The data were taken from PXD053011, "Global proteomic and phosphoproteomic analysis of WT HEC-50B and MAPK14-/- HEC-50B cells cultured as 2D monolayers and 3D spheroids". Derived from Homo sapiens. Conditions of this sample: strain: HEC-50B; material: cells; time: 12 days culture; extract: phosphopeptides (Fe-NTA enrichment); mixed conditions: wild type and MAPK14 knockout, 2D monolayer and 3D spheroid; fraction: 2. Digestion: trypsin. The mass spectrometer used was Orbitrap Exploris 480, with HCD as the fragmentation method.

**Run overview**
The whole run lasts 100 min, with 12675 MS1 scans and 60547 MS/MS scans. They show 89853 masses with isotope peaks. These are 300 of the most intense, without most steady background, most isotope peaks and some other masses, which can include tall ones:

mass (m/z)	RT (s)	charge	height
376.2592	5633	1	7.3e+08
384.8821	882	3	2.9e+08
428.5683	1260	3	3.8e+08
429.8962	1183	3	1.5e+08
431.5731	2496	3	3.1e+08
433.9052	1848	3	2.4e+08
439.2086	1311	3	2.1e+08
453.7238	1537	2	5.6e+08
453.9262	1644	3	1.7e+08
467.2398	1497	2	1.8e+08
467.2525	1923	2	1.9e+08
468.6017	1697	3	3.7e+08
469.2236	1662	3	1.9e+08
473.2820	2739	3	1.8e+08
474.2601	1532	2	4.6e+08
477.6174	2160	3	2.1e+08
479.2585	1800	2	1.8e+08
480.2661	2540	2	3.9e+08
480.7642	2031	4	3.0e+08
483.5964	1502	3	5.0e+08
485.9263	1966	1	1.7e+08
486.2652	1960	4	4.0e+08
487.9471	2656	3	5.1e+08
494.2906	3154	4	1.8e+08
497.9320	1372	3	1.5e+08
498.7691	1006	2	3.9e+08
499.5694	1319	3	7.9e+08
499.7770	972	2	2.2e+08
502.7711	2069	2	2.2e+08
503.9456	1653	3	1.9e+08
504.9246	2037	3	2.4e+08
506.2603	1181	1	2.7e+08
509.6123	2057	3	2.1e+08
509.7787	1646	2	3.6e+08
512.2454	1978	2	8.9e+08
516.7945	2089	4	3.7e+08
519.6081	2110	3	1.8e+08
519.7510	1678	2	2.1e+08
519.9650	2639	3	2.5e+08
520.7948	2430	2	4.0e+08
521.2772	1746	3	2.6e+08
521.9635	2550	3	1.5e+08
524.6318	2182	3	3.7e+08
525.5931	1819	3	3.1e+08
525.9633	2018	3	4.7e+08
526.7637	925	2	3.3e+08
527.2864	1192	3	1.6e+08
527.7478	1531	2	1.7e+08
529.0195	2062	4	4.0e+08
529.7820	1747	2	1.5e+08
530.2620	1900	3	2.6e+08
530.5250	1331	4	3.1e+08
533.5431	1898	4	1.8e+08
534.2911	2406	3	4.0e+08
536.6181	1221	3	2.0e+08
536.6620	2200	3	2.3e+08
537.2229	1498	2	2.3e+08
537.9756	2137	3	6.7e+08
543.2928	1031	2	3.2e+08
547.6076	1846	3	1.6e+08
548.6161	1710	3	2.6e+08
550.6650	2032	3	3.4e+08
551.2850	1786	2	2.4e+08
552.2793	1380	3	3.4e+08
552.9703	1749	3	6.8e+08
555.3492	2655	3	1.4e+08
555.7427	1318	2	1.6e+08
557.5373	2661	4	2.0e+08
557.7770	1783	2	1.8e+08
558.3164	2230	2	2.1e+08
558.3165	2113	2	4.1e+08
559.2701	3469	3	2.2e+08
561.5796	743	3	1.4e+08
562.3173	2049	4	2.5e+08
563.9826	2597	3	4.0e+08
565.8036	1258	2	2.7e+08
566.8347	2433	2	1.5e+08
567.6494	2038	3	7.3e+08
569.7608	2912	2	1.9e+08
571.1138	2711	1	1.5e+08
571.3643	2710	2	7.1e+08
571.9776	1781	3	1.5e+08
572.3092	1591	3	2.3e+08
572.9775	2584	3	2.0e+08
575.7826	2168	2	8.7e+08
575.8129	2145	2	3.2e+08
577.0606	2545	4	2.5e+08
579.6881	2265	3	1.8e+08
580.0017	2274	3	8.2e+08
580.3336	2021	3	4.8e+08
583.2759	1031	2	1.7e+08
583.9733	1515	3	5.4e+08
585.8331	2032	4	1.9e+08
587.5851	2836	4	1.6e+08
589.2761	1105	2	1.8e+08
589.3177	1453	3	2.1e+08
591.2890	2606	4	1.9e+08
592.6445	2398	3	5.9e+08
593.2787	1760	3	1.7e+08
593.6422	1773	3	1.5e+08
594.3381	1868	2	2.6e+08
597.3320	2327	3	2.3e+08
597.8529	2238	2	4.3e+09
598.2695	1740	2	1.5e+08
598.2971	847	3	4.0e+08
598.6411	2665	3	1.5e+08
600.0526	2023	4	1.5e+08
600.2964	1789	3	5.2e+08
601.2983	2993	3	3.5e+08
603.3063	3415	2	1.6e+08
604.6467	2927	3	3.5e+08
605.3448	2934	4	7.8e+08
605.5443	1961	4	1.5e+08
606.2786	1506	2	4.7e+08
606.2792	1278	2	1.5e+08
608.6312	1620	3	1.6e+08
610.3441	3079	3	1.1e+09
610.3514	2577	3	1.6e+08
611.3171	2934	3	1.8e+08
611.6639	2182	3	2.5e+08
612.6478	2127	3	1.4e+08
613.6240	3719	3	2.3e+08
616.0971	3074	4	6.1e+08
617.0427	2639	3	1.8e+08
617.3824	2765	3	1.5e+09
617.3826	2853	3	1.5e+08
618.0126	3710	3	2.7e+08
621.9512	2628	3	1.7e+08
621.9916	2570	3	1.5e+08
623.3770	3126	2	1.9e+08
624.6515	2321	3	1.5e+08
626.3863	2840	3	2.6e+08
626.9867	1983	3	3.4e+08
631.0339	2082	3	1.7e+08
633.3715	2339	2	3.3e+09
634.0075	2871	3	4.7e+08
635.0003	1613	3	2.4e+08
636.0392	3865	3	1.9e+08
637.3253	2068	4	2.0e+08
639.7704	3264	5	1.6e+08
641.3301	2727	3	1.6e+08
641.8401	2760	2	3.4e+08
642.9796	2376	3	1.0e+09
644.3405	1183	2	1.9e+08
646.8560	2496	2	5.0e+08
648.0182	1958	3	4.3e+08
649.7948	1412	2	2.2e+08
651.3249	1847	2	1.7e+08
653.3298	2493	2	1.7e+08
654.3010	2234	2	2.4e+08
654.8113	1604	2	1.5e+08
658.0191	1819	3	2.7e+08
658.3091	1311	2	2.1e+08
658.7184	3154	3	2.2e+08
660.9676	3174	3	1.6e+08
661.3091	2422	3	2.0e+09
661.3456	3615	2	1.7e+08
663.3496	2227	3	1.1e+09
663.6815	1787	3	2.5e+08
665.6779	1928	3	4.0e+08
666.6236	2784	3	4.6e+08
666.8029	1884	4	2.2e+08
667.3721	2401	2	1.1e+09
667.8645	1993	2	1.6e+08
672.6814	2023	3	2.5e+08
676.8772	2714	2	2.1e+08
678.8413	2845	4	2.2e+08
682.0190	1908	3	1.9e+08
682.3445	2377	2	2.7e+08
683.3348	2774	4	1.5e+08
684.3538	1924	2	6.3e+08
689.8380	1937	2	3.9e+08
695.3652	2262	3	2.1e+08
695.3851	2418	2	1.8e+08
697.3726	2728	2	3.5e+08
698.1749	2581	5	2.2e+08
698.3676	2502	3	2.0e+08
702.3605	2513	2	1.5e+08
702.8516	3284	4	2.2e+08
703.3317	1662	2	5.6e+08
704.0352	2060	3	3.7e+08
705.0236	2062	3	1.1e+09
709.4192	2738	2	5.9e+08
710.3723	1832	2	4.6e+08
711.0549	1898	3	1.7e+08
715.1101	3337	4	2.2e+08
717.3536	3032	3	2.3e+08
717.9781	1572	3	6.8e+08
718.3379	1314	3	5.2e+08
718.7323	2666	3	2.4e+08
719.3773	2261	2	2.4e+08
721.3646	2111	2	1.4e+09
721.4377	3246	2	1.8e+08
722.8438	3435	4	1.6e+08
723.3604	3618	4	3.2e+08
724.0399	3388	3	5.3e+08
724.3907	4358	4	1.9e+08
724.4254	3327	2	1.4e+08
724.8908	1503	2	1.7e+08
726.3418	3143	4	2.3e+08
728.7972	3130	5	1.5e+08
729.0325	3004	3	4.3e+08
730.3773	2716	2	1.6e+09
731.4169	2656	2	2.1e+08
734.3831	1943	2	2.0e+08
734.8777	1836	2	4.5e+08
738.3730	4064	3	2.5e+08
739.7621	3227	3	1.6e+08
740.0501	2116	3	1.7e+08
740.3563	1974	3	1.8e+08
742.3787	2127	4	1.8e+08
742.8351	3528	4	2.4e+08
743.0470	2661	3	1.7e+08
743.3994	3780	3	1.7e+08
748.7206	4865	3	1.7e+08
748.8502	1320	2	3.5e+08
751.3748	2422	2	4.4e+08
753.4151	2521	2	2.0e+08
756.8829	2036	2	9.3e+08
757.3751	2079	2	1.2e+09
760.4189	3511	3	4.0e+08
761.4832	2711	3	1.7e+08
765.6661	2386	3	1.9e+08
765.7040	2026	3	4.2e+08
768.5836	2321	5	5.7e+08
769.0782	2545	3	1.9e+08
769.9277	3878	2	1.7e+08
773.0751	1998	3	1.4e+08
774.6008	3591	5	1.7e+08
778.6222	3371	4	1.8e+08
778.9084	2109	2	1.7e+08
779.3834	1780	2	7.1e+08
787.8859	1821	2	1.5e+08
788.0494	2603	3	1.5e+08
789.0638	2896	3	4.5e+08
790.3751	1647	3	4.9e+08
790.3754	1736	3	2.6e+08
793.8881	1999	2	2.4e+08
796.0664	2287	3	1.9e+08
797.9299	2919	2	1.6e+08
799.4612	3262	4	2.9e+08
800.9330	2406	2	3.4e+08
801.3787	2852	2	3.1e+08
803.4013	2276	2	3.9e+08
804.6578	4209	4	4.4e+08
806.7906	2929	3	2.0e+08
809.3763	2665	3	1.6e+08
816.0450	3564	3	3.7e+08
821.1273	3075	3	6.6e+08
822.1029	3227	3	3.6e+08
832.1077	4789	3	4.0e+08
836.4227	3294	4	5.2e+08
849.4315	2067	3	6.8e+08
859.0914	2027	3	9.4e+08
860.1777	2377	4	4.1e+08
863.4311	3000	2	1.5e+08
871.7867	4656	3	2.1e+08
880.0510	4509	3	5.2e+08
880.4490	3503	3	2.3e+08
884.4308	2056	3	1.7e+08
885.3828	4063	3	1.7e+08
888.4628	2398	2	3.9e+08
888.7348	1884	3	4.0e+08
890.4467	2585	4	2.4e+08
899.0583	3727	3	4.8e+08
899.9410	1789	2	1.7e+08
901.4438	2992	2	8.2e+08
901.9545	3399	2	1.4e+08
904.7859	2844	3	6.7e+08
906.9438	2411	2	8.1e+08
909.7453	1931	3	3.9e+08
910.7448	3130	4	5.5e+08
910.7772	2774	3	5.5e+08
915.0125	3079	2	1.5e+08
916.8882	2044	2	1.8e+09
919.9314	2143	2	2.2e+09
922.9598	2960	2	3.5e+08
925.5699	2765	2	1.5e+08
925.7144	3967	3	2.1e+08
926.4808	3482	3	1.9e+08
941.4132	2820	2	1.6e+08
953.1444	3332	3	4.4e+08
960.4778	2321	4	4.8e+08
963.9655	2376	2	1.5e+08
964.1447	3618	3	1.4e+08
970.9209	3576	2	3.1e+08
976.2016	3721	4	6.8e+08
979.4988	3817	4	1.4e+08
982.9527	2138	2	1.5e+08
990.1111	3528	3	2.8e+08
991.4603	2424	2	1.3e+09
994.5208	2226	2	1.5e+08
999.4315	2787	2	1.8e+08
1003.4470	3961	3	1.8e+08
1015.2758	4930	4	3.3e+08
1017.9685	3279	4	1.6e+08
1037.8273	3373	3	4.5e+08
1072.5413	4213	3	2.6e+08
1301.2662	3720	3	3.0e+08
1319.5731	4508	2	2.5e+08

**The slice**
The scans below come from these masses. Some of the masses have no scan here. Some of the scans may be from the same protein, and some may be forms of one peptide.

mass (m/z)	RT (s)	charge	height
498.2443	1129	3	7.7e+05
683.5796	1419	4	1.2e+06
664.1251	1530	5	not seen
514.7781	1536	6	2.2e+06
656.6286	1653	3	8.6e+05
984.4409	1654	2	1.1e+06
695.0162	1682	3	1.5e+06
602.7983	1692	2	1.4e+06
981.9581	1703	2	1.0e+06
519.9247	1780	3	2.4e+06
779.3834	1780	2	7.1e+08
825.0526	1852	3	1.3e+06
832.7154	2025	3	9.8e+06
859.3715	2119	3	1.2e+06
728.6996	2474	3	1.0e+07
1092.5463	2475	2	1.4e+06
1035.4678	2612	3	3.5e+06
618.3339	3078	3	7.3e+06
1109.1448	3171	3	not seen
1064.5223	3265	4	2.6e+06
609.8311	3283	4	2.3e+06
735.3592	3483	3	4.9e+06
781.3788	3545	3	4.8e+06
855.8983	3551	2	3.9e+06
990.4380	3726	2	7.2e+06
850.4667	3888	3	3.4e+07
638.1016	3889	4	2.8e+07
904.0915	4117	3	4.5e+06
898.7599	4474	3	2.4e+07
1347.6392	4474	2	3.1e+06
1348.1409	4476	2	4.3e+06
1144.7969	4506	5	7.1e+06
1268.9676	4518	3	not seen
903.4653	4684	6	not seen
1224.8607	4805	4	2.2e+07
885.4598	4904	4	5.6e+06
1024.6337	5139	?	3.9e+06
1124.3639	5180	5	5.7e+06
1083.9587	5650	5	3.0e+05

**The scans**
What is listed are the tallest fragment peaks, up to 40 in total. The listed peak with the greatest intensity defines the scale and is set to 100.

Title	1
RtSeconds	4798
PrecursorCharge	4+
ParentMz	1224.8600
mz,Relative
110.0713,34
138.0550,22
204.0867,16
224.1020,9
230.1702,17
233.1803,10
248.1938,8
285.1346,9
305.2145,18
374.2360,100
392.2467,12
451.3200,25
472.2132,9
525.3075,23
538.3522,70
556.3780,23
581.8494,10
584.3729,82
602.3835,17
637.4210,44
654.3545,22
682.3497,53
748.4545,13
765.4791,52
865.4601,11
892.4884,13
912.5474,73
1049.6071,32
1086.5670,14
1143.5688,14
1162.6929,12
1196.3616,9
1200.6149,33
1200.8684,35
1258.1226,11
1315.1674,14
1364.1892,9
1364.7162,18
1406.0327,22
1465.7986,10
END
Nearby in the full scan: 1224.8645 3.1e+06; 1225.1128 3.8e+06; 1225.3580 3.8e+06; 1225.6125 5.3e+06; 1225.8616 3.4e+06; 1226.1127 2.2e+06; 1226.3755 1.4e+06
Match: [TMTpro]-S[Phospho]PLPPEEEAK[TMTpro]DEEEDQTLVNLDTYTSDLHFQVSK[TMTpro] (strong)
Peaks accounted for: H immonium = 110.0713, internal HF = 285.1346, whole tag = 305.2145, y4-H2O(2+) = 374.2360, y1 = 451.3200, b1 = 472.2132, y6(2+) = 525.3075, y2 = 538.3522, y7(2+) = 581.8494, b3-H3PO4 = 584.3729, y3 = 637.4210, a3 = 654.3545, b3 = 682.3497, y4-NH3 = 748.4545, y4 = 765.4791, y12(2+) = 865.4601, b11-H3PO4(2+) = 892.4884, y5 = 912.5474, y6 = 1049.6071, b15-H3PO4(2+) = 1143.5688, y7 = 1162.6929, b17-H3PO4(2+) = 1258.1226, b19-H3PO4(2+) = 1364.1892, y10 = 1465.7986

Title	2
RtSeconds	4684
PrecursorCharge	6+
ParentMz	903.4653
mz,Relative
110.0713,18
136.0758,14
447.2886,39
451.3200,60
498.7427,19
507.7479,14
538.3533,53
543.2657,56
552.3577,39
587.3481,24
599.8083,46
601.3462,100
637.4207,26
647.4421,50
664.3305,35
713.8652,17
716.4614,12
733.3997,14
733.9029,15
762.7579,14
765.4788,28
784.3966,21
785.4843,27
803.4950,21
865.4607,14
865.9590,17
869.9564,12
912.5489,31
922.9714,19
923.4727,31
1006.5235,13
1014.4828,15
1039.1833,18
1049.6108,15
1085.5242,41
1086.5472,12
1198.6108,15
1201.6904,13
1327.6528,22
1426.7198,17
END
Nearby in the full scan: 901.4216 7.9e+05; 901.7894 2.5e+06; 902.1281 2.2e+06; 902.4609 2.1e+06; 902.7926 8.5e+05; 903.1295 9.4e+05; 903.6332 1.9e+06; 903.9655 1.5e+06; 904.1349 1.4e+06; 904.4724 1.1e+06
Against scan 1, the neutral mass is about 519.34 Da heavier. Shared peaks include that scan's y1, y2, y3, y4, y5, y6 and y12(2+). Moved by the same mass: that scan's b3 to 1201.6904 (b5 here).
Match: [TMTpro]-SK[TMTpro]S[Phospho]PLPPEEEAK[TMTpro]DEEEDQTLVNLDTYTSDLHFQVSK[TMTpro] (moderate); else [TMTpro]-S[Phospho]K[TMTpro]SPLPPEEEAK[TMTpro]DEEEDQTLVNLDTYTSDLHFQVSK[TMTpro] (very weak)
Peaks accounted for (best match): H immonium = 110.0713, Y immonium = 136.0758, b3-H3PO4(2+) = 447.2886, y1 = 451.3200, y2 = 538.3533, b5-H3PO4(2+) = 552.3577, b5(2+) = 601.3462, y3 = 637.4207, y10(2+) = 733.3997, y10(2+) M+1 = 733.9029, b12(3+) = 762.7579, y4 = 765.4788, y12(2+) = 865.4607, y12(2+) M+1 = 865.9590, y5 = 912.5489, y13(2+) = 922.9714, y13(2+) M+1 = 923.4727, y6 = 1049.6108, b5 = 1201.6904

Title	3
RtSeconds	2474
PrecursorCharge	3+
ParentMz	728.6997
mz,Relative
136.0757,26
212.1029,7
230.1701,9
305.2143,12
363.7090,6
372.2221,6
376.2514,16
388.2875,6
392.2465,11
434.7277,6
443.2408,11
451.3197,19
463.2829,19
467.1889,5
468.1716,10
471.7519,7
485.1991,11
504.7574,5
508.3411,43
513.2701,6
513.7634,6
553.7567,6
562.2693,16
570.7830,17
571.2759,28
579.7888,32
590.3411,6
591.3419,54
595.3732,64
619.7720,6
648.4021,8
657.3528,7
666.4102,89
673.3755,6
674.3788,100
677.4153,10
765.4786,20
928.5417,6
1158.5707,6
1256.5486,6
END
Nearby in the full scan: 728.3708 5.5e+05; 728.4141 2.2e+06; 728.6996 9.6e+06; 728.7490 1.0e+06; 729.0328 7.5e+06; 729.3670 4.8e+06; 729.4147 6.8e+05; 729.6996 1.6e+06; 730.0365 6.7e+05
Match: [TMTpro]-SAQT[Phospho]PNGTDYVASGK[TMTpro] (very strong)
Peaks accounted for: Y immonium = 136.0757, internal PN = 212.1029, whole tag = 305.2143, b1 = 392.2465, y1 = 451.3197, b2 = 463.2829, internal PNGTD = 485.1991, y2 = 508.3411, b3 = 591.3419, y3 = 595.3732, y4-H2O = 648.4021, y4 = 666.4102, b4-H3PO4 = 674.3788, y5 = 765.4786, y6 = 928.5417, b9-H3PO4 = 1158.5707, b9 = 1256.5486

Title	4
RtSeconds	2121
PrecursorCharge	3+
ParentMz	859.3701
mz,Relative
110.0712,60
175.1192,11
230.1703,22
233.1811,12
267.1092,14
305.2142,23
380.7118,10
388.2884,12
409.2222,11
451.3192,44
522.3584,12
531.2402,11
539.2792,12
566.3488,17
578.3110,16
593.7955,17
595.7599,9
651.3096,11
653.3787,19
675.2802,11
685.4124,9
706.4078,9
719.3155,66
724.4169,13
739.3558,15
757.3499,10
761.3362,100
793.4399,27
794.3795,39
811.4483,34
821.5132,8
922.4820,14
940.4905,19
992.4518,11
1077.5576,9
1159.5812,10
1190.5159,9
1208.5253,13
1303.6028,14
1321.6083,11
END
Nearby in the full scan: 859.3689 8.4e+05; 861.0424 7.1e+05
Match: [TMTpro]-GSETDT[Phospho]DS[Phospho]EIHESASDK[TMTpro] (moderate); else [TMTpro]-GSET[Phospho]DTDS[Phospho]EIHESASDK[TMTpro] (very weak); else [TMTpro]-GSETDTDS[Phospho]EIHES[Phospho]ASDK[TMTpro] (very weak)
Peaks accounted for (best match): H immonium = 110.0712, internal HE = 267.1092, whole tag = 305.2142, y1 = 451.3192, y7(2+) = 539.2792, y2 = 566.3488, b3 = 578.3110, y3 = 653.3787, y4-H2O = 706.4078, y4 = 724.4169, y5-H2O = 793.4399, b5 = 794.3795, y5 = 811.4483, y6-H2O = 922.4820, y6 = 940.4905, b7-H3PO4 = 992.4518, y7 = 1077.5576

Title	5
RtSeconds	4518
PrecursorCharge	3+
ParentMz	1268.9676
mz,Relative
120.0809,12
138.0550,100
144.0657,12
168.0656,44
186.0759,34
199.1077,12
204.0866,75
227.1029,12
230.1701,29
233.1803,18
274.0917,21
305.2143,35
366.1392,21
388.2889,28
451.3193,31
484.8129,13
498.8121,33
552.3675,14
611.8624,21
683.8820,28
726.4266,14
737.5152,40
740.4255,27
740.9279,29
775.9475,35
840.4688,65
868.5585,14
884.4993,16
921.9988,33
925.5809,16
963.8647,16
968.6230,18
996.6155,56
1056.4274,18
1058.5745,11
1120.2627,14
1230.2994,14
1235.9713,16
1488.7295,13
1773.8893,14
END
Match: [TMTpro]-K[TMTpro]MGAPESGLAEYLFDK[TMTpro]HTLGDS[Phospho]DNES selected as M+1 (weak); else [TMTpro]-K[TMTpro]MGAPESGLAEYLFDK[TMTpro]HT[Phospho]LGDSDNES selected as M+1 (very weak); else [TMTpro]-K[TMTpro]MGAPESGLAEYLFDK[TMTpro]HTLGDSDNES[Phospho] selected as M+1 (very weak)
Peaks accounted for (best match): F immonium = 120.0809, whole tag = 305.2143, b4(2+) = 498.8121, b6(2+) = 611.8624, b8(2+) = 683.8820, b1 = 737.5152, b9(2+) = 740.4255, b9(2+) M+1 = 740.9279, b10(2+) = 775.9475, b11(2+) = 840.4688, b2 = 868.5585, b12(2+) = 921.9988, b3 = 925.5809, a4 = 968.6230, b4 = 996.6155, y10-H3PO4 = 1056.4274, p-H3PO4(3+) = 1235.9713, y11-H3PO4 = 1488.7295

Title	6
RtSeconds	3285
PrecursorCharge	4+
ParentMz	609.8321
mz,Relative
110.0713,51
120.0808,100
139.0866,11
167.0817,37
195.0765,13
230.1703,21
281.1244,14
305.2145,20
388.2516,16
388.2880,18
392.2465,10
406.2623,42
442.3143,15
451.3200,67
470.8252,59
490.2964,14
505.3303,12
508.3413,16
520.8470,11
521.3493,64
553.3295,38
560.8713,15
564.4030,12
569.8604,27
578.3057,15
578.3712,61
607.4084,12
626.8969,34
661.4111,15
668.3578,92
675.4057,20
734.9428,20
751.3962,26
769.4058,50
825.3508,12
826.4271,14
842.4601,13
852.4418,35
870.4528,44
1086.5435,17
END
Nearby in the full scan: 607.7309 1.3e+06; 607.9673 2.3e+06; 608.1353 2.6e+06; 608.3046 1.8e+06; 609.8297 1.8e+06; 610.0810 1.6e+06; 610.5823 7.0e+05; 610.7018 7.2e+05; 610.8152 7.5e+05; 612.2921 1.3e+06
Match: [TMTpro]-TFDTTFS[Phospho]PNTGK[TMTpro]K[TMTpro] (very strong)
Peaks accounted for: F immonium = 120.0808, whole tag = 305.2145, b1 = 406.2623, y2(2+) = 442.3143, y1 = 451.3200, y3(2+) = 470.8252, y4(2+) = 521.3493, b2 = 553.3295, y5-NH3(2+) = 569.8604, y5(2+) = 578.3712, y6(2+) = 626.8969, y7-H3PO4(2+) = 661.4111, b3 = 668.3578, y8-H3PO4(2+) = 734.9428, b4-H2O = 751.3962, b4 = 769.4058, a5 = 842.4601, b5-H2O = 852.4418, b5 = 870.4528, b7-H3PO4 = 1086.5435

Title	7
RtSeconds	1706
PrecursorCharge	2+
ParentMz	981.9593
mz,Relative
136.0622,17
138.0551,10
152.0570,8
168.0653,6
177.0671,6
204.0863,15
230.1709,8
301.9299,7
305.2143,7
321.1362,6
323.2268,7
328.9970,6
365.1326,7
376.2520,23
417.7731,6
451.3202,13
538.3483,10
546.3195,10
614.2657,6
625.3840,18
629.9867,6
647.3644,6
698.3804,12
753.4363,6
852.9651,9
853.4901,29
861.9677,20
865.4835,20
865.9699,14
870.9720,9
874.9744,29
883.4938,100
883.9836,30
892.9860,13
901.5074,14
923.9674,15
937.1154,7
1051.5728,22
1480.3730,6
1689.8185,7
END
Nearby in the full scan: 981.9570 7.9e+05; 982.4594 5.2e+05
Match: [TMTpro]-ATS[Phospho]TS[Phospho]PNSQSSK[TMTpro] (moderate); else [TMTpro]-AT[Phospho]STS[Phospho]PNSQSSK[TMTpro] (very weak); else [TMTpro]-ATST[Phospho]S[Phospho]PNSQSSK[TMTpro] (very weak)
Peaks accounted for (best match): whole tag = 305.2143, b1 = 376.2520, y1 = 451.3202, y2 = 538.3483, b3-H3PO4 = 546.3195, y3 = 625.3840, b4-H3PO4 = 647.3644, y4 = 753.4363, y7 = 1051.5728

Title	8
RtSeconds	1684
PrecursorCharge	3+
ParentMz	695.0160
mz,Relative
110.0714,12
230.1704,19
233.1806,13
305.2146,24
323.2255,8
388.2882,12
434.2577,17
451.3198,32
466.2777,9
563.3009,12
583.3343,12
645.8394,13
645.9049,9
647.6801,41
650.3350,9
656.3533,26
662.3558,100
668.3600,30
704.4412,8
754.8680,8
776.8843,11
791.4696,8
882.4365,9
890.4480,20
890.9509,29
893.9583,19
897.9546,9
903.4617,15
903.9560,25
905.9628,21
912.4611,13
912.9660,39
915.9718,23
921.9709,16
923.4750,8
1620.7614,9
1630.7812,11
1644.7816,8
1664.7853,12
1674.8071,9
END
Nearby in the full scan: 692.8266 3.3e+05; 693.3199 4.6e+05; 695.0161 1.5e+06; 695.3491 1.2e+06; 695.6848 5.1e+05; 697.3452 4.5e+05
Match: [TMTpro]-EESTS[Phospho]SGNVSNRK[TMTpro] (weak); else [TMTpro]-EEST[Phospho]SSGNVSNRK[TMTpro] (very weak)
Peaks accounted for (best match): whole tag = 305.2146, b1 = 434.2577, y1 = 451.3198, b2 = 563.3009, y8(2+) = 583.3343, b3 = 650.3350, p-H3PO4(3+) = 662.3558, y3-NH3 = 704.4412, y4-NH3 = 791.4696

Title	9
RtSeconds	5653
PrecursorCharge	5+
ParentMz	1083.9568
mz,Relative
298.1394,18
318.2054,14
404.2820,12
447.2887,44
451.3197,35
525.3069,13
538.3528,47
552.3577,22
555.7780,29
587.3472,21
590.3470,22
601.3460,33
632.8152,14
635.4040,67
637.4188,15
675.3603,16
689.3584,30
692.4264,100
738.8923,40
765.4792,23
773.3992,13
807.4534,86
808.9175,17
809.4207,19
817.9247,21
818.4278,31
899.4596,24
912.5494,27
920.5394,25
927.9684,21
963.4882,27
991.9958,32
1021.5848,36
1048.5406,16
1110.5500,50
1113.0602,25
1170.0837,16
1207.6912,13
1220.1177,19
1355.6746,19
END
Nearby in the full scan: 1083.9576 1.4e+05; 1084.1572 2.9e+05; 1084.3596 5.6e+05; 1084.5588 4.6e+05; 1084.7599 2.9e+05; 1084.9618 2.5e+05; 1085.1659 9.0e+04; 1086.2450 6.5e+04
Compared with scan 1, the neutral mass is about 519.34 Da heavier. Recurring here: scan 1's y1, y2, y3, y4, y5 and y6(2+).
Match: [TMTpro]-SK[TMTpro]S[Phospho]PLPPEEEAK[TMTpro]DEEEDQTLVNLDTYTSDLHFQVSK[TMTpro] (weak); else [TMTpro]-S[Phospho]K[TMTpro]SPLPPEEEAK[TMTpro]DEEEDQTLVNLDTYTSDLHFQVSK[TMTpro] (very weak)
Peaks accounted for (best match): b3-H3PO4(2+) = 447.2887, y1 = 451.3197, y6(2+) = 525.3069, y2 = 538.3528, b5-H3PO4(2+) = 552.3577, b5(2+) = 601.3460, y3 = 637.4188, y4 = 765.4792, b9-H2O(2+) = 818.4278, y5 = 912.5494

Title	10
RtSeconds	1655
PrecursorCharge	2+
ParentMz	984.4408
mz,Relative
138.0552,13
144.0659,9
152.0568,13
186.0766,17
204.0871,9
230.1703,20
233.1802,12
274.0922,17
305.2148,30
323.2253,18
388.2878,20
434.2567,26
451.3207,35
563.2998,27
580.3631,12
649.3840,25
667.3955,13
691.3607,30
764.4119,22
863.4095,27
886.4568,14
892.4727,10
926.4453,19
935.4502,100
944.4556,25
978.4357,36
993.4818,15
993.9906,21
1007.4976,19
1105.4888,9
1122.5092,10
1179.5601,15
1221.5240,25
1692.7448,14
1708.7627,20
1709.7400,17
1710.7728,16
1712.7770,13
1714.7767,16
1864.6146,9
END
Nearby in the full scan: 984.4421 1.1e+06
Match: [TMTpro]-EEQGDDQDS[Phospho]EK[TMTpro] (very strong)
Peaks accounted for: whole tag = 305.2148, b1 = 434.2567, y1 = 451.3207, b2 = 563.2998, y2 = 580.3631, y3-H3PO4 = 649.3840, b3 = 691.3607, y4-H3PO4 = 764.4119, b5 = 863.4095, y5-H3PO4 = 892.4727, p-H3PO4(2+) = 935.4502, b6 = 978.4357, y6-H3PO4 = 1007.4976, b8 = 1221.5240

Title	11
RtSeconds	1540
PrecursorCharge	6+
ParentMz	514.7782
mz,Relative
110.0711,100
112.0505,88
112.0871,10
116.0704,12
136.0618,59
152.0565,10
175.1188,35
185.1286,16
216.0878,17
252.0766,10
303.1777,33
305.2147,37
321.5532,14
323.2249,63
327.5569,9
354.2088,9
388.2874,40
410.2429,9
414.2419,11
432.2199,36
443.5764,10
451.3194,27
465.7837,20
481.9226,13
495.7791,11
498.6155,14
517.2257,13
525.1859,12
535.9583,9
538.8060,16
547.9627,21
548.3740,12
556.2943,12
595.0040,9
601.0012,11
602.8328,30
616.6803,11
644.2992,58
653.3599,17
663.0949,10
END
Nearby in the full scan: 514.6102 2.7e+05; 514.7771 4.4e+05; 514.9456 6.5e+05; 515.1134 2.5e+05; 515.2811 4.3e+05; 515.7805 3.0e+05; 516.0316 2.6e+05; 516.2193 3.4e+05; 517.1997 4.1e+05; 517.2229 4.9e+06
Match: [TMTpro]-K[TMTpro]RSVS[Phospho]HGSNHTQK[TMTpro]PDEQR (very weak); else [TMTpro]-K[TMTpro]RSVSHGS[Phospho]NHTQK[TMTpro]PDEQR (very weak); else [TMTpro]-K[TMTpro]RS[Phospho]VSHGSNHTQK[TMTpro]PDEQR (very weak)
Peaks accounted for (best match): H immonium = 110.0711, R-NH3 immonium = 112.0871, y1 = 175.1188, y2 = 303.1777, whole tag = 305.2147, b3(3+) = 327.5569, y3 = 432.2199, y6(2+) = 538.8060, b9(3+) = 547.9627, y7(2+) = 602.8328, y5 = 644.2992, y8(2+) = 653.3599

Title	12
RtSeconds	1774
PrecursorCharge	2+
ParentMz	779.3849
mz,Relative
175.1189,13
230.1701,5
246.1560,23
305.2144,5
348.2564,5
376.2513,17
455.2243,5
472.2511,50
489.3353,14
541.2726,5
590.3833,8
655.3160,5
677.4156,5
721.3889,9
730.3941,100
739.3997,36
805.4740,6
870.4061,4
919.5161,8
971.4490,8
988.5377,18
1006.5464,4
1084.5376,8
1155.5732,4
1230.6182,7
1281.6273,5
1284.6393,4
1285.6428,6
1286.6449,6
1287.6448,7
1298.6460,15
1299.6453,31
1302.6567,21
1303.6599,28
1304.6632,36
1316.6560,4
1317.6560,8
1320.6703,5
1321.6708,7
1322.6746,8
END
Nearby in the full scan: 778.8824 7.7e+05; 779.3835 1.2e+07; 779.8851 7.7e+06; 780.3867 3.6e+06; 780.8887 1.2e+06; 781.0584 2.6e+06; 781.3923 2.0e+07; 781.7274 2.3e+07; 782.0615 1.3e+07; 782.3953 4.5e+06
Match: [TMTpro]-AITSQNS[Phospho]PEAR (very strong)
Peaks accounted for: y1 = 175.1189, y2 = 246.1560, whole tag = 305.2144, a1 = 348.2564, b1 = 376.2513, y4-NH3 = 455.2243, y4 = 472.2511, b2 = 489.3353, y5-H3PO4 = 541.2726, b3 = 590.3833, y6-H3PO4 = 655.3160, b4 = 677.4156, p-H3PO4(2+) = 730.3941, b5 = 805.4740, y8-H3PO4 = 870.4061, b6 = 919.5161, y9-H3PO4 = 971.4490, b7-H3PO4 = 988.5377, y10-H3PO4 = 1084.5376

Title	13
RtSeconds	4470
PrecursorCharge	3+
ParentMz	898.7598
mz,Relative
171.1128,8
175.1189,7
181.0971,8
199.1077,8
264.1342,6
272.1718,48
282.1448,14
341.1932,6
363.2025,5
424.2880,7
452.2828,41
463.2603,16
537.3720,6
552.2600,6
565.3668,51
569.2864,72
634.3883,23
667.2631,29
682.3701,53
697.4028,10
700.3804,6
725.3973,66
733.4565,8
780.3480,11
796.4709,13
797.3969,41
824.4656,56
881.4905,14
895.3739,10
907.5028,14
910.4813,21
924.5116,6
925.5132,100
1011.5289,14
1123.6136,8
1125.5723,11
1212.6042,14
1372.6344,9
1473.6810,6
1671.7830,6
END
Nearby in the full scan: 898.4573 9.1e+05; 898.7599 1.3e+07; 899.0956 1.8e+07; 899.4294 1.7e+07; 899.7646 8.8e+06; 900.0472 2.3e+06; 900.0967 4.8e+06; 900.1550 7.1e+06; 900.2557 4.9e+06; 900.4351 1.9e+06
Match: [TMTpro]-FIC[Carbamidomethyl]VTPTTC[Carbamidomethyl]SNTIDLPMS[Phospho]PR (very strong)
Peaks accounted for: internal TP-CO = 171.1128, y1 = 175.1189, internal TP-H2O = 181.0971, internal TP = 199.1077, y2 = 272.1718, y3-H3PO4 = 341.1932, a1 = 424.2880, b1 = 452.2828, a2 = 537.3720, b2 = 565.3668, y5-H3PO4 = 569.2864, y5 = 667.2631, y6-H3PO4 = 682.3701, a3 = 697.4028, b3 = 725.3973, y6 = 780.3480, a4 = 796.4709, y7-H3PO4 = 797.3969, b4 = 824.4656, y7 = 895.3739, b5-H2O = 907.5028, y8-H3PO4 = 910.4813, b5 = 925.5132, y9-H3PO4 = 1011.5289, b7 = 1123.6136, y10-H3PO4 = 1125.5723, y11-H3PO4 = 1212.6042, y12-H3PO4 = 1372.6344, y13-H3PO4 = 1473.6810, y15-H3PO4 = 1671.7830

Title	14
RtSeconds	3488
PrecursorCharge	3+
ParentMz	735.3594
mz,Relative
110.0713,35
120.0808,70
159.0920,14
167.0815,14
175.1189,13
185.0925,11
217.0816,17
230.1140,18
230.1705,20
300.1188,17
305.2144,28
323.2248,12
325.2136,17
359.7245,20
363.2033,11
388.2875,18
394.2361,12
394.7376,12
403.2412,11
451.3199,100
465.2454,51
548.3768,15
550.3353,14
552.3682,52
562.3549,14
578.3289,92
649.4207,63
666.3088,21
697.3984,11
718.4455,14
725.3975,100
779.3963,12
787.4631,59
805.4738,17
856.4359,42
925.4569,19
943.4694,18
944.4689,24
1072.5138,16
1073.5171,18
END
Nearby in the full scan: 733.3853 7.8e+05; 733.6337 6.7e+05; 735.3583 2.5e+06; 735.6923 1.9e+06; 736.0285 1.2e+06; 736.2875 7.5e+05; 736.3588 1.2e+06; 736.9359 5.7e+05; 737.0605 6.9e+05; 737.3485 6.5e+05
Match: [TMTpro]-C[Carbamidomethyl]IFMSETQSS[Phospho]PTK[TMTpro] (very strong)
Peaks accounted for: F immonium = 120.0808, internal SE = 217.0816, internal TQ = 230.1140, whole tag = 305.2144, y3(2+) = 325.2136, y4-H3PO4(2+) = 359.7245, y5-H3PO4(2+) = 403.2412, y1 = 451.3199, b1 = 465.2454, a2 = 550.3353, y2 = 552.3682, b2 = 578.3289, y3 = 649.4207, y9-NH3(2+) = 666.3088, a3 = 697.3984, y4-H3PO4 = 718.4455, b3 = 725.3975, y5-H3PO4 = 805.4738, b4 = 856.4359, b5-H2O = 925.4569, b5 = 943.4694, b6 = 1072.5138, b6 M+1 = 1073.5171

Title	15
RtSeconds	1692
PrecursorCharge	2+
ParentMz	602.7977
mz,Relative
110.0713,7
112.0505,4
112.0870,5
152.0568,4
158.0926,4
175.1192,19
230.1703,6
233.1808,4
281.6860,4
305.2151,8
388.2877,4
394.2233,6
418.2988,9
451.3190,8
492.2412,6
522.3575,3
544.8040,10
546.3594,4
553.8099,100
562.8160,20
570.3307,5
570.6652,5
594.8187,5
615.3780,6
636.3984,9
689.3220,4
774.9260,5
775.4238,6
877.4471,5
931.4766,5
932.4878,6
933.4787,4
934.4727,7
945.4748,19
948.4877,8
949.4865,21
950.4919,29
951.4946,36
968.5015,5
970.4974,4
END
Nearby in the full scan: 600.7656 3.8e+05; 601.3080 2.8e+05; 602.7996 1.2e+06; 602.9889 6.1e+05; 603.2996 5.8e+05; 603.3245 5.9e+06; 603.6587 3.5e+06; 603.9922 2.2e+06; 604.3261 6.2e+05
Match: [TMTpro]-LQS[Phospho]TSER (strong)
Peaks accounted for: R-NH3 immonium = 112.0870, y1-NH3 = 158.0926, y1 = 175.1192, whole tag = 305.2151, b1 = 418.2988, y4 = 492.2412, b2 = 546.3594, p-H3PO4(2+) = 553.8099, b3-H3PO4 = 615.3780, y6-H3PO4 = 689.3220, b6-H3PO4 = 932.4878

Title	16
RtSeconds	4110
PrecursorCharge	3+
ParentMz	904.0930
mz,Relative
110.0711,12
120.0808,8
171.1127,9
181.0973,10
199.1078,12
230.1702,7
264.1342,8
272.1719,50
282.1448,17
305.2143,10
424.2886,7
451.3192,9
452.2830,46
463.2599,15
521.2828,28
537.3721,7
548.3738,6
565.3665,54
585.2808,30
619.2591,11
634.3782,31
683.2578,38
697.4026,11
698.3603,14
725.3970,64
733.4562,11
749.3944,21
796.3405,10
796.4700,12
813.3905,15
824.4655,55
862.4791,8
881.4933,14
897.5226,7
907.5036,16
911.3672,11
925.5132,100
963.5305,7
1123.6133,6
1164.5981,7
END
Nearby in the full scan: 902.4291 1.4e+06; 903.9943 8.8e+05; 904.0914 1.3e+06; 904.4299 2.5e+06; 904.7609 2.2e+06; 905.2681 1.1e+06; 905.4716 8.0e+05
Against scan 13, the neutral mass is about 16.00 Da heavier. Recurring here: that scan's b1, b2, b3, b4, b5, b7 and y2. Moved by the same mass: scan 13's y5 to 683.2578, y6 to 796.3405, y7 to 911.3672.
Match: [TMTpro]-FIC[Carbamidomethyl]VTPTTC[Carbamidomethyl]SNTIDLPM[Oxidation]S[Phospho]PR (very strong)
Peaks accounted for: F immonium = 120.0808, internal TP-CO = 171.1127, internal TP-H2O = 181.0973, internal TP = 199.1078, y2 = 272.1719, whole tag = 305.2143, a1 = 424.2886, b1 = 452.2830, a2 = 537.3721, b2 = 565.3665, y5-H3PO4 = 585.2808, y5-CH4SO = 619.2591, y5 = 683.2578, a3 = 697.4026, y6-H3PO4 = 698.3603, b3 = 725.3970, y6 = 796.3405, a4 = 796.4700, y7-H3PO4 = 813.3905, b4 = 824.4655, a5 = 897.5226, b5-H2O = 907.5036, y7 = 911.3672, b5 = 925.5132, b7 = 1123.6133

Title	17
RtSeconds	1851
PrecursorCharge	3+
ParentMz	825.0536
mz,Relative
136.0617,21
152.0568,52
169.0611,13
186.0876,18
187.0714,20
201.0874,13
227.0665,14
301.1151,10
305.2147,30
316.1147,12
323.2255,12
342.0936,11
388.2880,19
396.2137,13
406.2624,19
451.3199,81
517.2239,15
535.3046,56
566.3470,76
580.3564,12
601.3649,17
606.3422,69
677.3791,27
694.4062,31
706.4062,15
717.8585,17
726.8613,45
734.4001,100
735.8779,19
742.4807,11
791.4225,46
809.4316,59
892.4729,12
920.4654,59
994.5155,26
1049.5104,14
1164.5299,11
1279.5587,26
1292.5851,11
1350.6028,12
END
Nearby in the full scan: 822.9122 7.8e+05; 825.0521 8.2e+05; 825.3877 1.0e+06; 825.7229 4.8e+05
Match: [TMTpro]-TEAQGEEDDAEGQDQDK[TMTpro] (very strong)
Peaks accounted for: internal GE-H2O = 169.0611, internal QG = 186.0876, internal GE = 187.0714, internal EA = 201.0874, internal GQD = 301.1151, whole tag = 305.2147, internal GEE = 316.1147, y4-H2O(2+) = 396.2137, b1 = 406.2624, y1 = 451.3199, b2 = 535.3046, y2 = 566.3470, b3 = 606.3422, y3-NH3 = 677.3791, y3 = 694.4062, a4 = 706.4062, b4 = 734.4001, b5 = 791.4225, y4 = 809.4316, a6 = 892.4729, b6 = 920.4654, y6 = 994.5155, b7 = 1049.5104, b8 = 1164.5299, b9 = 1279.5587, y9-NH3 = 1292.5851, b10 = 1350.6028

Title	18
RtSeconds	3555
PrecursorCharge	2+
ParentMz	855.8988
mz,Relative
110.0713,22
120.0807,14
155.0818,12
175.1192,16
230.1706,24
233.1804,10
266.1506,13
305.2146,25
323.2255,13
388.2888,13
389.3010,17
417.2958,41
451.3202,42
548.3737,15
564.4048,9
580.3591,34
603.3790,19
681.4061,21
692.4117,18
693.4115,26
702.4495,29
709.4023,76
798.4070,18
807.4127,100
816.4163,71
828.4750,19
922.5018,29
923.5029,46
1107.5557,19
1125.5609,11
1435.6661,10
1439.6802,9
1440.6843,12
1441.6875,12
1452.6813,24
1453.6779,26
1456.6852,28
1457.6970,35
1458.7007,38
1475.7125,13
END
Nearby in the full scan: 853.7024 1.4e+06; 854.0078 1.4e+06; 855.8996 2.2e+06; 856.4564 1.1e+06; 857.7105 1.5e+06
Match: [TMTpro]-SDS[Phospho]DTEGLLFSR (weak); else [TMTpro]-S[Phospho]DSDTEGLLFSR (weak)
Peaks accounted for (best match): F immonium = 120.0807, y1 = 175.1192, whole tag = 305.2146, y6 = 692.4117, y8 = 922.5018

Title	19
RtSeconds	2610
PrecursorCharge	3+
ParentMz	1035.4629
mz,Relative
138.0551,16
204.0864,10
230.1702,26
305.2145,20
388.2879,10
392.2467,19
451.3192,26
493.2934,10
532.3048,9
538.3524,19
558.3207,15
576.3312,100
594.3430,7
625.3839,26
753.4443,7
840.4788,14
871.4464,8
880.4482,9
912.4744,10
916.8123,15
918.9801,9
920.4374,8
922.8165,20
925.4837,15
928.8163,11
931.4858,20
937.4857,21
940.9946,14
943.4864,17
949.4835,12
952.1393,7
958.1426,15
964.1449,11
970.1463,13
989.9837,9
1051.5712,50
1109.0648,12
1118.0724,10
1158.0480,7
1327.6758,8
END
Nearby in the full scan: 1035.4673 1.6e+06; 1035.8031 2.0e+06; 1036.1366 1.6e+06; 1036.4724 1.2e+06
Match: [TMTpro]-STTPTS[Phospho]S[Phospho]PFRAT[Phospho]STSPNSQSSK[TMTpro] (very weak); else [TMTpro]-STTPT[Phospho]S[Phospho]SPFRATSTS[Phospho]PNSQSSK[TMTpro] (very weak); else [TMTpro]-STTPT[Phospho]SS[Phospho]PFRAT[Phospho]STSPNSQSSK[TMTpro] (very weak); else [TMTpro]-STTPT[Phospho]S[Phospho]SPFRATS[Phospho]TSPNSQSSK[TMTpro] (very weak)
Peaks accounted for (best match): whole tag = 305.2145, b1 = 392.2467, y1 = 451.3192, b2 = 493.2934, y2 = 538.3524, b3-H2O = 576.3312, b3 = 594.3430, y3 = 625.3839, y4 = 753.4443, y5 = 840.4788, y6-NH3 = 937.4857, y15-H3PO4(2+) = 940.9946, y15(2+) = 989.9837, y7 = 1051.5712

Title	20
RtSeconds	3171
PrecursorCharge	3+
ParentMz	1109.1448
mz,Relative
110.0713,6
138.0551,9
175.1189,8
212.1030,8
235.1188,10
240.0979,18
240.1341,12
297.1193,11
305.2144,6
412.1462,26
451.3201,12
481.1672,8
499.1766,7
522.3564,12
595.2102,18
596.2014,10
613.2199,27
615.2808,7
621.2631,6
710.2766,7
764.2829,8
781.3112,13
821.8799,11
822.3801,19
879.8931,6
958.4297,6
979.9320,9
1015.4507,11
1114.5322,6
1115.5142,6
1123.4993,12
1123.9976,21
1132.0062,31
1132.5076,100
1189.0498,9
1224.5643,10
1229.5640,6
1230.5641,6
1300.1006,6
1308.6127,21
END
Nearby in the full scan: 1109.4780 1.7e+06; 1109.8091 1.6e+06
Match: [Acetyl]-S[Phospho]QGDSNPAAIPHAAEDIQGDDRWMSQHNR (strong)
Peaks accounted for: H immonium = 110.0713, y1 = 175.1189, b2-H3PO4 = 240.0979, internal PAA = 240.1341, b3-H3PO4 = 297.1193, b4-H3PO4 = 412.1462, b5-H3PO4 = 499.1766, b6-H3PO4 = 613.2199, y9(2+) = 615.2808, internal PHAAED = 621.2631, b7-H3PO4 = 710.2766, b8-H3PO4 = 781.3112, y13(2+) = 821.8799, y13(2+) M+1 = 822.3801, y7 = 958.4297, y8 = 1114.5322, y19-NH3(2+) = 1123.4993, y19-NH3(2+) M+1 = 1123.9976, y19(2+) = 1132.0062, y9 = 1229.5640, y9 M+1 = 1230.5641

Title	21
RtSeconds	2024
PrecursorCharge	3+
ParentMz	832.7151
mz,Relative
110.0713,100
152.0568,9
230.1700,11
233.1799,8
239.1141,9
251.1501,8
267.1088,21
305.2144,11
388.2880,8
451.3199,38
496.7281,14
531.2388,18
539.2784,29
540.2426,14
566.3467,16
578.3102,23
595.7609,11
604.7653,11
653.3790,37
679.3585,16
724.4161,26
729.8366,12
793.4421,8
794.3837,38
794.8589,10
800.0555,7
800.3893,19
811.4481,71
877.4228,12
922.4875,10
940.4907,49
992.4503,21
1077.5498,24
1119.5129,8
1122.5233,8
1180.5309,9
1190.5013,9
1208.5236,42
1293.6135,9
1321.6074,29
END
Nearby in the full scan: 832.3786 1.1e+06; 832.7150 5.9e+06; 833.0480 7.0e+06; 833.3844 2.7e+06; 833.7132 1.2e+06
Match: [TMTpro]-GSETDT[Phospho]DSEIHESASDK[TMTpro] (moderate); else [TMTpro]-GSETDTDS[Phospho]EIHESASDK[TMTpro] (very weak)
Peaks accounted for (best match): H immonium = 110.0713, internal HE-CO = 239.1141, internal IH = 251.1501, internal HE = 267.1088, whole tag = 305.2144, y1 = 451.3199, y7(2+) = 539.2784, y2 = 566.3467, b3 = 578.3102, y3 = 653.3790, b4 = 679.3585, y4 = 724.4161, b11-H3PO4(2+) = 729.8366, y5-H2O = 793.4421, b5 = 794.3837, p-H3PO4(3+) = 800.0555, p-H3PO4(3+) M+1 = 800.3893, y5 = 811.4481, b6-H3PO4 = 877.4228, y6-H2O = 922.4875, y6 = 940.4907, b7-H3PO4 = 992.4503, y7 = 1077.5498, b9-H3PO4 = 1208.5236, b10-H3PO4 = 1321.6074

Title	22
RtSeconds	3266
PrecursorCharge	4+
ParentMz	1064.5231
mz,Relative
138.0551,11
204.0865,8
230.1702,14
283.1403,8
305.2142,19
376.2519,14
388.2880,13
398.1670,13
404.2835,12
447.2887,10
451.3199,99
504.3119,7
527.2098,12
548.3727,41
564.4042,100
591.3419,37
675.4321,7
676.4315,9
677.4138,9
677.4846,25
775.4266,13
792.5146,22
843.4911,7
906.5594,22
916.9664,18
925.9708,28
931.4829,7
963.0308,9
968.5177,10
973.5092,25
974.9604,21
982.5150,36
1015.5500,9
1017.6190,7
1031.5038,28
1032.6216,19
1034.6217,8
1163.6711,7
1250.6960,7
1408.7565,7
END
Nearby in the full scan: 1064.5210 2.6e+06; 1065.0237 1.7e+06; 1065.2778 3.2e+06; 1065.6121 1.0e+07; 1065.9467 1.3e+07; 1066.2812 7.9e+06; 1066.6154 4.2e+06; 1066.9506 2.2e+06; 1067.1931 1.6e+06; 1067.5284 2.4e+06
Match: [TMTpro]-AAGSPSSS[Phospho]DQDEK[TMTpro]LPGQDESTAGTSEQNDILK[TMTpro] (weak); else [TMTpro]-AAGSPSS[Phospho]SDQDEK[TMTpro]LPGQDESTAGTSEQNDILK[TMTpro] (weak)
Peaks accounted for (best match): internal PGQ = 283.1403, whole tag = 305.2142, b1 = 376.2519, internal PGQD = 398.1670, b2 = 447.2887, y1 = 451.3199, b3 = 504.3119, internal PGQDE = 527.2098, y2 = 564.4042, b4 = 591.3419, internal EK[TMTpro]L = 675.4321, y3 = 677.4846, b6 = 775.4266, y4 = 792.5146, y5 = 906.5594, b13-H3PO4(2+) = 925.9708, b8-H3PO4 = 931.4829, b13(2+) = 974.9604, b14-H3PO4(2+) = 982.5150, b14(2+) = 1031.5038, y6 = 1034.6217, y8 = 1250.6960, y10 = 1408.7565

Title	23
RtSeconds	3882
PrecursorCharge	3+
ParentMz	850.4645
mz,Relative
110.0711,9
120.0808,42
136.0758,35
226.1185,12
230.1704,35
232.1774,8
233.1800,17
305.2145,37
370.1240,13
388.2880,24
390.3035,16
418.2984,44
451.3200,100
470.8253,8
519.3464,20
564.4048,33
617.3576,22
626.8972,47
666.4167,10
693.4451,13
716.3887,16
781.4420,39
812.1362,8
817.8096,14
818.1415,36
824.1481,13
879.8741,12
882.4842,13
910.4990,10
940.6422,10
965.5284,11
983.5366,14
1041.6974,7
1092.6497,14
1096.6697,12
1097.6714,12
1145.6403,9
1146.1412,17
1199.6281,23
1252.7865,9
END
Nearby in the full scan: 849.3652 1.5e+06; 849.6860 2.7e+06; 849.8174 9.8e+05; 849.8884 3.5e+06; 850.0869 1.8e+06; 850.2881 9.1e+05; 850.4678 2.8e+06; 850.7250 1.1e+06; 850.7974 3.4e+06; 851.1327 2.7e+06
Against scan 6, the neutral mass is about 113.07 Da heavier. The peaks in common include that scan's y1, y3(2+) and y6(2+). Moved by the same mass: that scan's b1 to 519.3464 (b2 here), b2 to 666.4167 (b3 here), b3 to 781.4420 (b4 here), b4 to 882.4842 (b5 here), b5 to 983.5366 (b6 here).
Match: [TMTpro]-LTFDTTFS[Phospho]PNTGK[TMTpro]K[TMTpro] (very strong)
Peaks accounted for: F immonium = 120.0808, whole tag = 305.2145, a1 = 390.3035, b1 = 418.2984, y1 = 451.3200, y3(2+) = 470.8253, b2 = 519.3464, y6(2+) = 626.8972, b3 = 666.4167, b4 = 781.4420, p-H3PO4(3+) = 817.8096, p-H3PO4(3+) M+1 = 818.1415, b5 = 882.4842, y3 = 940.6422, b6-H2O = 965.5284, b6 = 983.5366, y4 = 1041.6974, b8-H3PO4 = 1199.6281, y6 = 1252.7865

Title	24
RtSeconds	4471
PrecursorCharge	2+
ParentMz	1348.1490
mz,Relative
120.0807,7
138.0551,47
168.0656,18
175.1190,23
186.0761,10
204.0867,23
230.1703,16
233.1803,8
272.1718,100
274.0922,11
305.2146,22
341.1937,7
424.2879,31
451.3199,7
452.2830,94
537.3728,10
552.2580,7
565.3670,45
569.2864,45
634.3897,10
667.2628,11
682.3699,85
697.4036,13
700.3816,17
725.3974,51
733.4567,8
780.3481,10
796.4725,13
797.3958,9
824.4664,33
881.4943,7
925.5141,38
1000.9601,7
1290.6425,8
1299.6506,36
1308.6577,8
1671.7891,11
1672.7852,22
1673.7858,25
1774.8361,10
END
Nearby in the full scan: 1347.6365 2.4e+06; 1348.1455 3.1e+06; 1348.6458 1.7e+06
Match: [TMTpro]-FIC[Carbamidomethyl]VTPTTC[Carbamidomethyl]SNTIDLPMS[Phospho]PR selected as M+1 (strong)
Peaks accounted for: F immonium = 120.0807, y1 = 175.1190, y2 = 272.1718, whole tag = 305.2146, y3-H3PO4 = 341.1937, a1 = 424.2879, b1 = 452.2830, a2 = 537.3728, b2 = 565.3670, y5-H3PO4 = 569.2864, y5 = 667.2628, y6-H3PO4 = 682.3699, a3 = 697.4036, b3 = 725.3974, y6 = 780.3481, a4 = 796.4725, y7-H3PO4 = 797.3958, b4 = 824.4664, b5 = 925.5141, y15-H3PO4 = 1671.7891, y15-H3PO4 M+1 = 1672.7852, y15-H3PO4 M+2 = 1673.7858

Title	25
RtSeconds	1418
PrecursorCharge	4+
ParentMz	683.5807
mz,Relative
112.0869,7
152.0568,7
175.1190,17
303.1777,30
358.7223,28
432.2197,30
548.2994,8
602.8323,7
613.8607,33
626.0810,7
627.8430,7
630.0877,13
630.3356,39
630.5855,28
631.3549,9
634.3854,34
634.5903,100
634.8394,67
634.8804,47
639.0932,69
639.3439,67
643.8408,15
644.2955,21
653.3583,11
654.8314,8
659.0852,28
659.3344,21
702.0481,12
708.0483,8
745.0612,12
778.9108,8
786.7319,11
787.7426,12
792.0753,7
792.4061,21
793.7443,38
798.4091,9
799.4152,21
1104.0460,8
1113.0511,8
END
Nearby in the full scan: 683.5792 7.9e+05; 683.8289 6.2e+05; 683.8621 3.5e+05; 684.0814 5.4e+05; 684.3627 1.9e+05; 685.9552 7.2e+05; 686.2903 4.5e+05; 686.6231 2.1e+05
Match: [TMTpro]-RSVS[Phospho]HGS[Phospho]NHTQK[TMTpro]PDEQR (weak); else [TMTpro]-RS[Phospho]VSHGS[Phospho]NHTQK[TMTpro]PDEQR (very weak)
Peaks accounted for (best match): R-NH3 immonium = 112.0869, y1 = 175.1190, y2 = 303.1777, b4-H3PO4(2+) = 358.7223, y3 = 432.2197, y7(2+) = 602.8323, y5 = 644.2955, y8(2+) = 653.3583, p-H3PO4(4+) = 659.0852, p-H3PO4(4+) M+1 = 659.3344, y10(2+) = 778.9108

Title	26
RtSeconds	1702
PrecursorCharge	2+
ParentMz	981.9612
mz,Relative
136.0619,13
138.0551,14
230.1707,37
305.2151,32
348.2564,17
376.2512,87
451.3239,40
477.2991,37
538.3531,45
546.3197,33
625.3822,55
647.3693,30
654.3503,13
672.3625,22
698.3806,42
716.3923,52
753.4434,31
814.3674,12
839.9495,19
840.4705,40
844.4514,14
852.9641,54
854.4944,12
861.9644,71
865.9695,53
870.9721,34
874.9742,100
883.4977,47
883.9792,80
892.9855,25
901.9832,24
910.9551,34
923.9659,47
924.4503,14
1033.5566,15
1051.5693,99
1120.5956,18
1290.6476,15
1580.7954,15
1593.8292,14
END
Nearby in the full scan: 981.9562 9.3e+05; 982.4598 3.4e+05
Match: [TMTpro]-ATS[Phospho]TS[Phospho]PNSQSSK[TMTpro] (moderate); else [TMTpro]-ATST[Phospho]S[Phospho]PNSQSSK[TMTpro] (very weak)
Peaks accounted for (best match): whole tag = 305.2151, a1 = 348.2564, b1 = 376.2512, y1 = 451.3239, b2 = 477.2991, y2 = 538.3531, b3-H3PO4 = 546.3197, y3 = 625.3822, b4-H3PO4 = 647.3693, y4 = 753.4434, b5-H3PO4 = 814.3674, y5 = 840.4705, y7-H2O = 1033.5566, y7 = 1051.5693, y8-H3PO4 = 1120.5956

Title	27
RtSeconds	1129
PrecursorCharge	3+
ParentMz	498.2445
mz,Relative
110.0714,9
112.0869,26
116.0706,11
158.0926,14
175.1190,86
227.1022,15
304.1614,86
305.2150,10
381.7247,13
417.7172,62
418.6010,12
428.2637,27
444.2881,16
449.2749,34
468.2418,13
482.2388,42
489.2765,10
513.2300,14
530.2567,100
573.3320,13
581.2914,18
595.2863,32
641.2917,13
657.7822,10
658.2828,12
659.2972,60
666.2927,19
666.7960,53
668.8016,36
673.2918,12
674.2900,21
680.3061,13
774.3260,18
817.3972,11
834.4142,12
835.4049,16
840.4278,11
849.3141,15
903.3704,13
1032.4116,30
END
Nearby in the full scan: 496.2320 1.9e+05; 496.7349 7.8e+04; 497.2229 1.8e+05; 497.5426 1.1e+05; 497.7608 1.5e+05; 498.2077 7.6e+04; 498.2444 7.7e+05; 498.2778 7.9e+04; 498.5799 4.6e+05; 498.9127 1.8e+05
Match: [TMTpro]-REEDEPEER (very strong)
Peaks accounted for: R-NH3 immonium = 112.0869, y1-NH3 = 158.0926, y1 = 175.1190, internal EP = 227.1022, y2 = 304.1614, whole tag = 305.2150, b4(2+) = 417.7172, b5(2+) = 482.2388, y4-NH3 = 513.2300, y4 = 530.2567, b2-NH3 = 573.3320, b7(2+) = 595.2863, y5-H2O = 641.2917, y5 = 659.2972, y6 = 774.3260, b4-NH3 = 817.3972, y7 = 903.3704, y8 = 1032.4116

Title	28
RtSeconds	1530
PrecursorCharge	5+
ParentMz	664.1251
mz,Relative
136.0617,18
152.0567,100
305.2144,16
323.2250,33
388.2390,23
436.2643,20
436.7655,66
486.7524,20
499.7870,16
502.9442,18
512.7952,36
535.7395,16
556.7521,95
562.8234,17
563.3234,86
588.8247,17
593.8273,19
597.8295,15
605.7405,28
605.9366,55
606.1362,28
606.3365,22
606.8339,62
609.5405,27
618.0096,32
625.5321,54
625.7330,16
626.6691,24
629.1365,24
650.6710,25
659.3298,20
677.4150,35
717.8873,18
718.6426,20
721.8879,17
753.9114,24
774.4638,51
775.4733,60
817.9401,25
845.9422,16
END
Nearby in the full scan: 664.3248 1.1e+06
Match: no reliable match

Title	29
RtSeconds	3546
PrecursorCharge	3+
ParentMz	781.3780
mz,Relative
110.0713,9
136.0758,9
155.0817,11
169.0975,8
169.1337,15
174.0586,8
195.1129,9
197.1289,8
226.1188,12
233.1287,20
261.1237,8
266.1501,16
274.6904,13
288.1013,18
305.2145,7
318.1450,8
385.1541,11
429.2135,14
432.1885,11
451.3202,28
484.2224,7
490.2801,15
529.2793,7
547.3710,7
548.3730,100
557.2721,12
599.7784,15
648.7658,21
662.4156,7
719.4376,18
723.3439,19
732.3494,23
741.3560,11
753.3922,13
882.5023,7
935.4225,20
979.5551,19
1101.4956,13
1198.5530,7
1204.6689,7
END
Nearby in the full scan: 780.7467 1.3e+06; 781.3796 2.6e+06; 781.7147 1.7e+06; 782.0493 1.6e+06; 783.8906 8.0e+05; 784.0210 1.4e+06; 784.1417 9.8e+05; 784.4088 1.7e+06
Match: [Acetyl]-MNPVYS[Phospho]PVQPGAPYGNPK[TMTpro] (strong)
Peaks accounted for: Y immonium = 136.0758, internal PG = 155.0817, internal AP = 169.0975, internal PV-CO = 169.1337, b1 = 174.0586, internal PV = 197.1289, internal QP = 226.1188, internal PY-CO = 233.1287, internal PY = 261.1237, y2(2+) = 274.6904, b2 = 288.1013, whole tag = 305.2145, internal PYG = 318.1450, b3 = 385.1541, internal PYGN = 432.1885, y1 = 451.3202, b4 = 484.2224, y6(2+) = 490.2801, y2 = 548.3730, y3 = 662.4156, y4 = 719.4376, y5 = 882.5023, y6 = 979.5551, y9 = 1204.6689

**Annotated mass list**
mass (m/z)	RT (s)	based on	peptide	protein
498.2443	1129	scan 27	[TMTpro]-REEDEPEER	HNRNPUL2
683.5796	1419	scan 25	[TMTpro]-RSVS[Phospho]HGS[Phospho]NHTQK[TMTpro]PDEQR (site uncertain)	PRRC2C
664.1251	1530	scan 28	unknown	-
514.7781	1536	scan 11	[TMTpro]-K[TMTpro]RSVS[Phospho]HGSNHTQK[TMTpro]PDEQR (site uncertain)	PRRC2C
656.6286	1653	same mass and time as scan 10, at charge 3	[TMTpro]-EEQGDDQDS[Phospho]EK[TMTpro]	HNRNPUL2
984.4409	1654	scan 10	[TMTpro]-EEQGDDQDS[Phospho]EK[TMTpro]	HNRNPUL2
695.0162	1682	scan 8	[TMTpro]-EESTS[Phospho]SGNVSNRK[TMTpro] (site uncertain)	TCEA1
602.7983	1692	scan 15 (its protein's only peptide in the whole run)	[TMTpro]-LQS[Phospho]TSER	YME1L1 (rests on one peptide)
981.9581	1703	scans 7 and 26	[TMTpro]-ATS[Phospho]TS[Phospho]PNSQSSK[TMTpro] (site uncertain)	PRRC2C
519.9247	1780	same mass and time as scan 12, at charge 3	[TMTpro]-AITSQNS[Phospho]PEAR	TCEA1
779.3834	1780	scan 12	[TMTpro]-AITSQNS[Phospho]PEAR	TCEA1
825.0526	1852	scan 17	[TMTpro]-TEAQGEEDDAEGQDQDK[TMTpro]	AP3D1 (or a close relative)
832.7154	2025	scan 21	[TMTpro]-GSETDT[Phospho]DSEIHESASDK[TMTpro] (site uncertain)	PRRC2C
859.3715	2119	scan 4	[TMTpro]-GSETDT[Phospho]DS[Phospho]EIHESASDK[TMTpro] (site uncertain)	PRRC2C
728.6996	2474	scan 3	[TMTpro]-SAQT[Phospho]PNGTDYVASGK[TMTpro]	PRRC2C
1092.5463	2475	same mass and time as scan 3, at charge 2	[TMTpro]-SAQT[Phospho]PNGTDYVASGK[TMTpro]	PRRC2C
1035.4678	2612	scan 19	[TMTpro]-STTPTS[Phospho]S[Phospho]PFRAT[Phospho]STSPNSQSSK[TMTpro] (site uncertain)	PRRC2C
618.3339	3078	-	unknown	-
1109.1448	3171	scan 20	[Acetyl]-S[Phospho]QGDSNPAAIPHAAEDIQGDDRWMSQHNR	PAFAH1B2
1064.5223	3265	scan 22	[TMTpro]-AAGSPSSS[Phospho]DQDEK[TMTpro]LPGQDESTAGTSEQNDILK[TMTpro] (site uncertain)	PRRC2C
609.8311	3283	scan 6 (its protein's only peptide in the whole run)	[TMTpro]-TFDTTFS[Phospho]PNTGK[TMTpro]K[TMTpro]	VDAC2 (rests on one peptide)
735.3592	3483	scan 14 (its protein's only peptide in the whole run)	[TMTpro]-C[Carbamidomethyl]IFMSETQSS[Phospho]PTK[TMTpro]	PIAS2 (rests on one peptide)
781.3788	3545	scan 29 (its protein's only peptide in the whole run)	[Acetyl]-MNPVYS[Phospho]PVQPGAPYGNPK[TMTpro]	FAM168A (rests on one peptide)
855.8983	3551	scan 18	[TMTpro]-SDS[Phospho]DTEGLLFSR (site uncertain)	EPB41L1
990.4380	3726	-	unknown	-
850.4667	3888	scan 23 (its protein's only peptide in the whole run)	[TMTpro]-LTFDTTFS[Phospho]PNTGK[TMTpro]K[TMTpro]	VDAC2 (rests on one peptide)
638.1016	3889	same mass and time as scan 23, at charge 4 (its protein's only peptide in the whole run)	[TMTpro]-LTFDTTFS[Phospho]PNTGK[TMTpro]K[TMTpro]	VDAC2 (rests on one peptide)
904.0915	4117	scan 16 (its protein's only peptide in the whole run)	[TMTpro]-FIC[Carbamidomethyl]VTPTTC[Carbamidomethyl]SNTIDLPM[Oxidation]S[Phospho]PR	STAT3 (rests on one peptide)
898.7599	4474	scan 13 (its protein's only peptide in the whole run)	[TMTpro]-FIC[Carbamidomethyl]VTPTTC[Carbamidomethyl]SNTIDLPMS[Phospho]PR	STAT3 (rests on one peptide)
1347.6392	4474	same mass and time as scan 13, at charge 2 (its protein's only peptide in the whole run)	[TMTpro]-FIC[Carbamidomethyl]VTPTTC[Carbamidomethyl]SNTIDLPMS[Phospho]PR	STAT3 (rests on one peptide)
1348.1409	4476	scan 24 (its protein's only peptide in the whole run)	[TMTpro]-FIC[Carbamidomethyl]VTPTTC[Carbamidomethyl]SNTIDLPMS[Phospho]PR selected as M+1	STAT3 (rests on one peptide)
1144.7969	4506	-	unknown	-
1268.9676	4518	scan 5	[TMTpro]-K[TMTpro]MGAPESGLAEYLFDK[TMTpro]HTLGDS[Phospho]DNES selected as M+1 (site uncertain)	FTH1
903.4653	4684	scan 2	[TMTpro]-SK[TMTpro]S[Phospho]PLPPEEEAK[TMTpro]DEEEDQTLVNLDTYTSDLHFQVSK[TMTpro] (site uncertain)	HNRNPUL2
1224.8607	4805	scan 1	[TMTpro]-S[Phospho]PLPPEEEAK[TMTpro]DEEEDQTLVNLDTYTSDLHFQVSK[TMTpro]	HNRNPUL2
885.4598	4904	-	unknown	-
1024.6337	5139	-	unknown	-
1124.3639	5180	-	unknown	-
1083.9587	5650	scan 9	[TMTpro]-SK[TMTpro]S[Phospho]PLPPEEEAK[TMTpro]DEEEDQTLVNLDTYTSDLHFQVSK[TMTpro] (uncertain)	HNRNPUL2, if the peptide is right

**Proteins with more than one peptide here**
- Scans 1, 2, 10 and 27: 4 peptides of Heterogeneous nuclear ribonucleoprotein U-like protein 2 (HNRNPUL2, Q1KMD3). These scans cover residues 152-160, 177-187 and 226-261 of its 747 residues. Scan 9 may belong here too.
- Scans 3, 4, 7, 11, 19, 21, 22, 25 and 26: 7 peptides of Protein PRRC2C (PRRC2C, Q9Y520). These scans cover residues 184-215, 922-939, 1262-1278, 1962-1976 and 2680-2701 of its 2896 residues.
- Scans 6 and 23: 2 peptides of Non-selective voltage-gated ion channel VDAC2 (VDAC2, P45880). These scans cover residues 108-121 of its 294 residues.
- Scans 8 and 12: 2 peptides of Transcription elongation factor A protein 1 (TCEA1, P23193). These scans cover residues 94-117 of its 301 residues.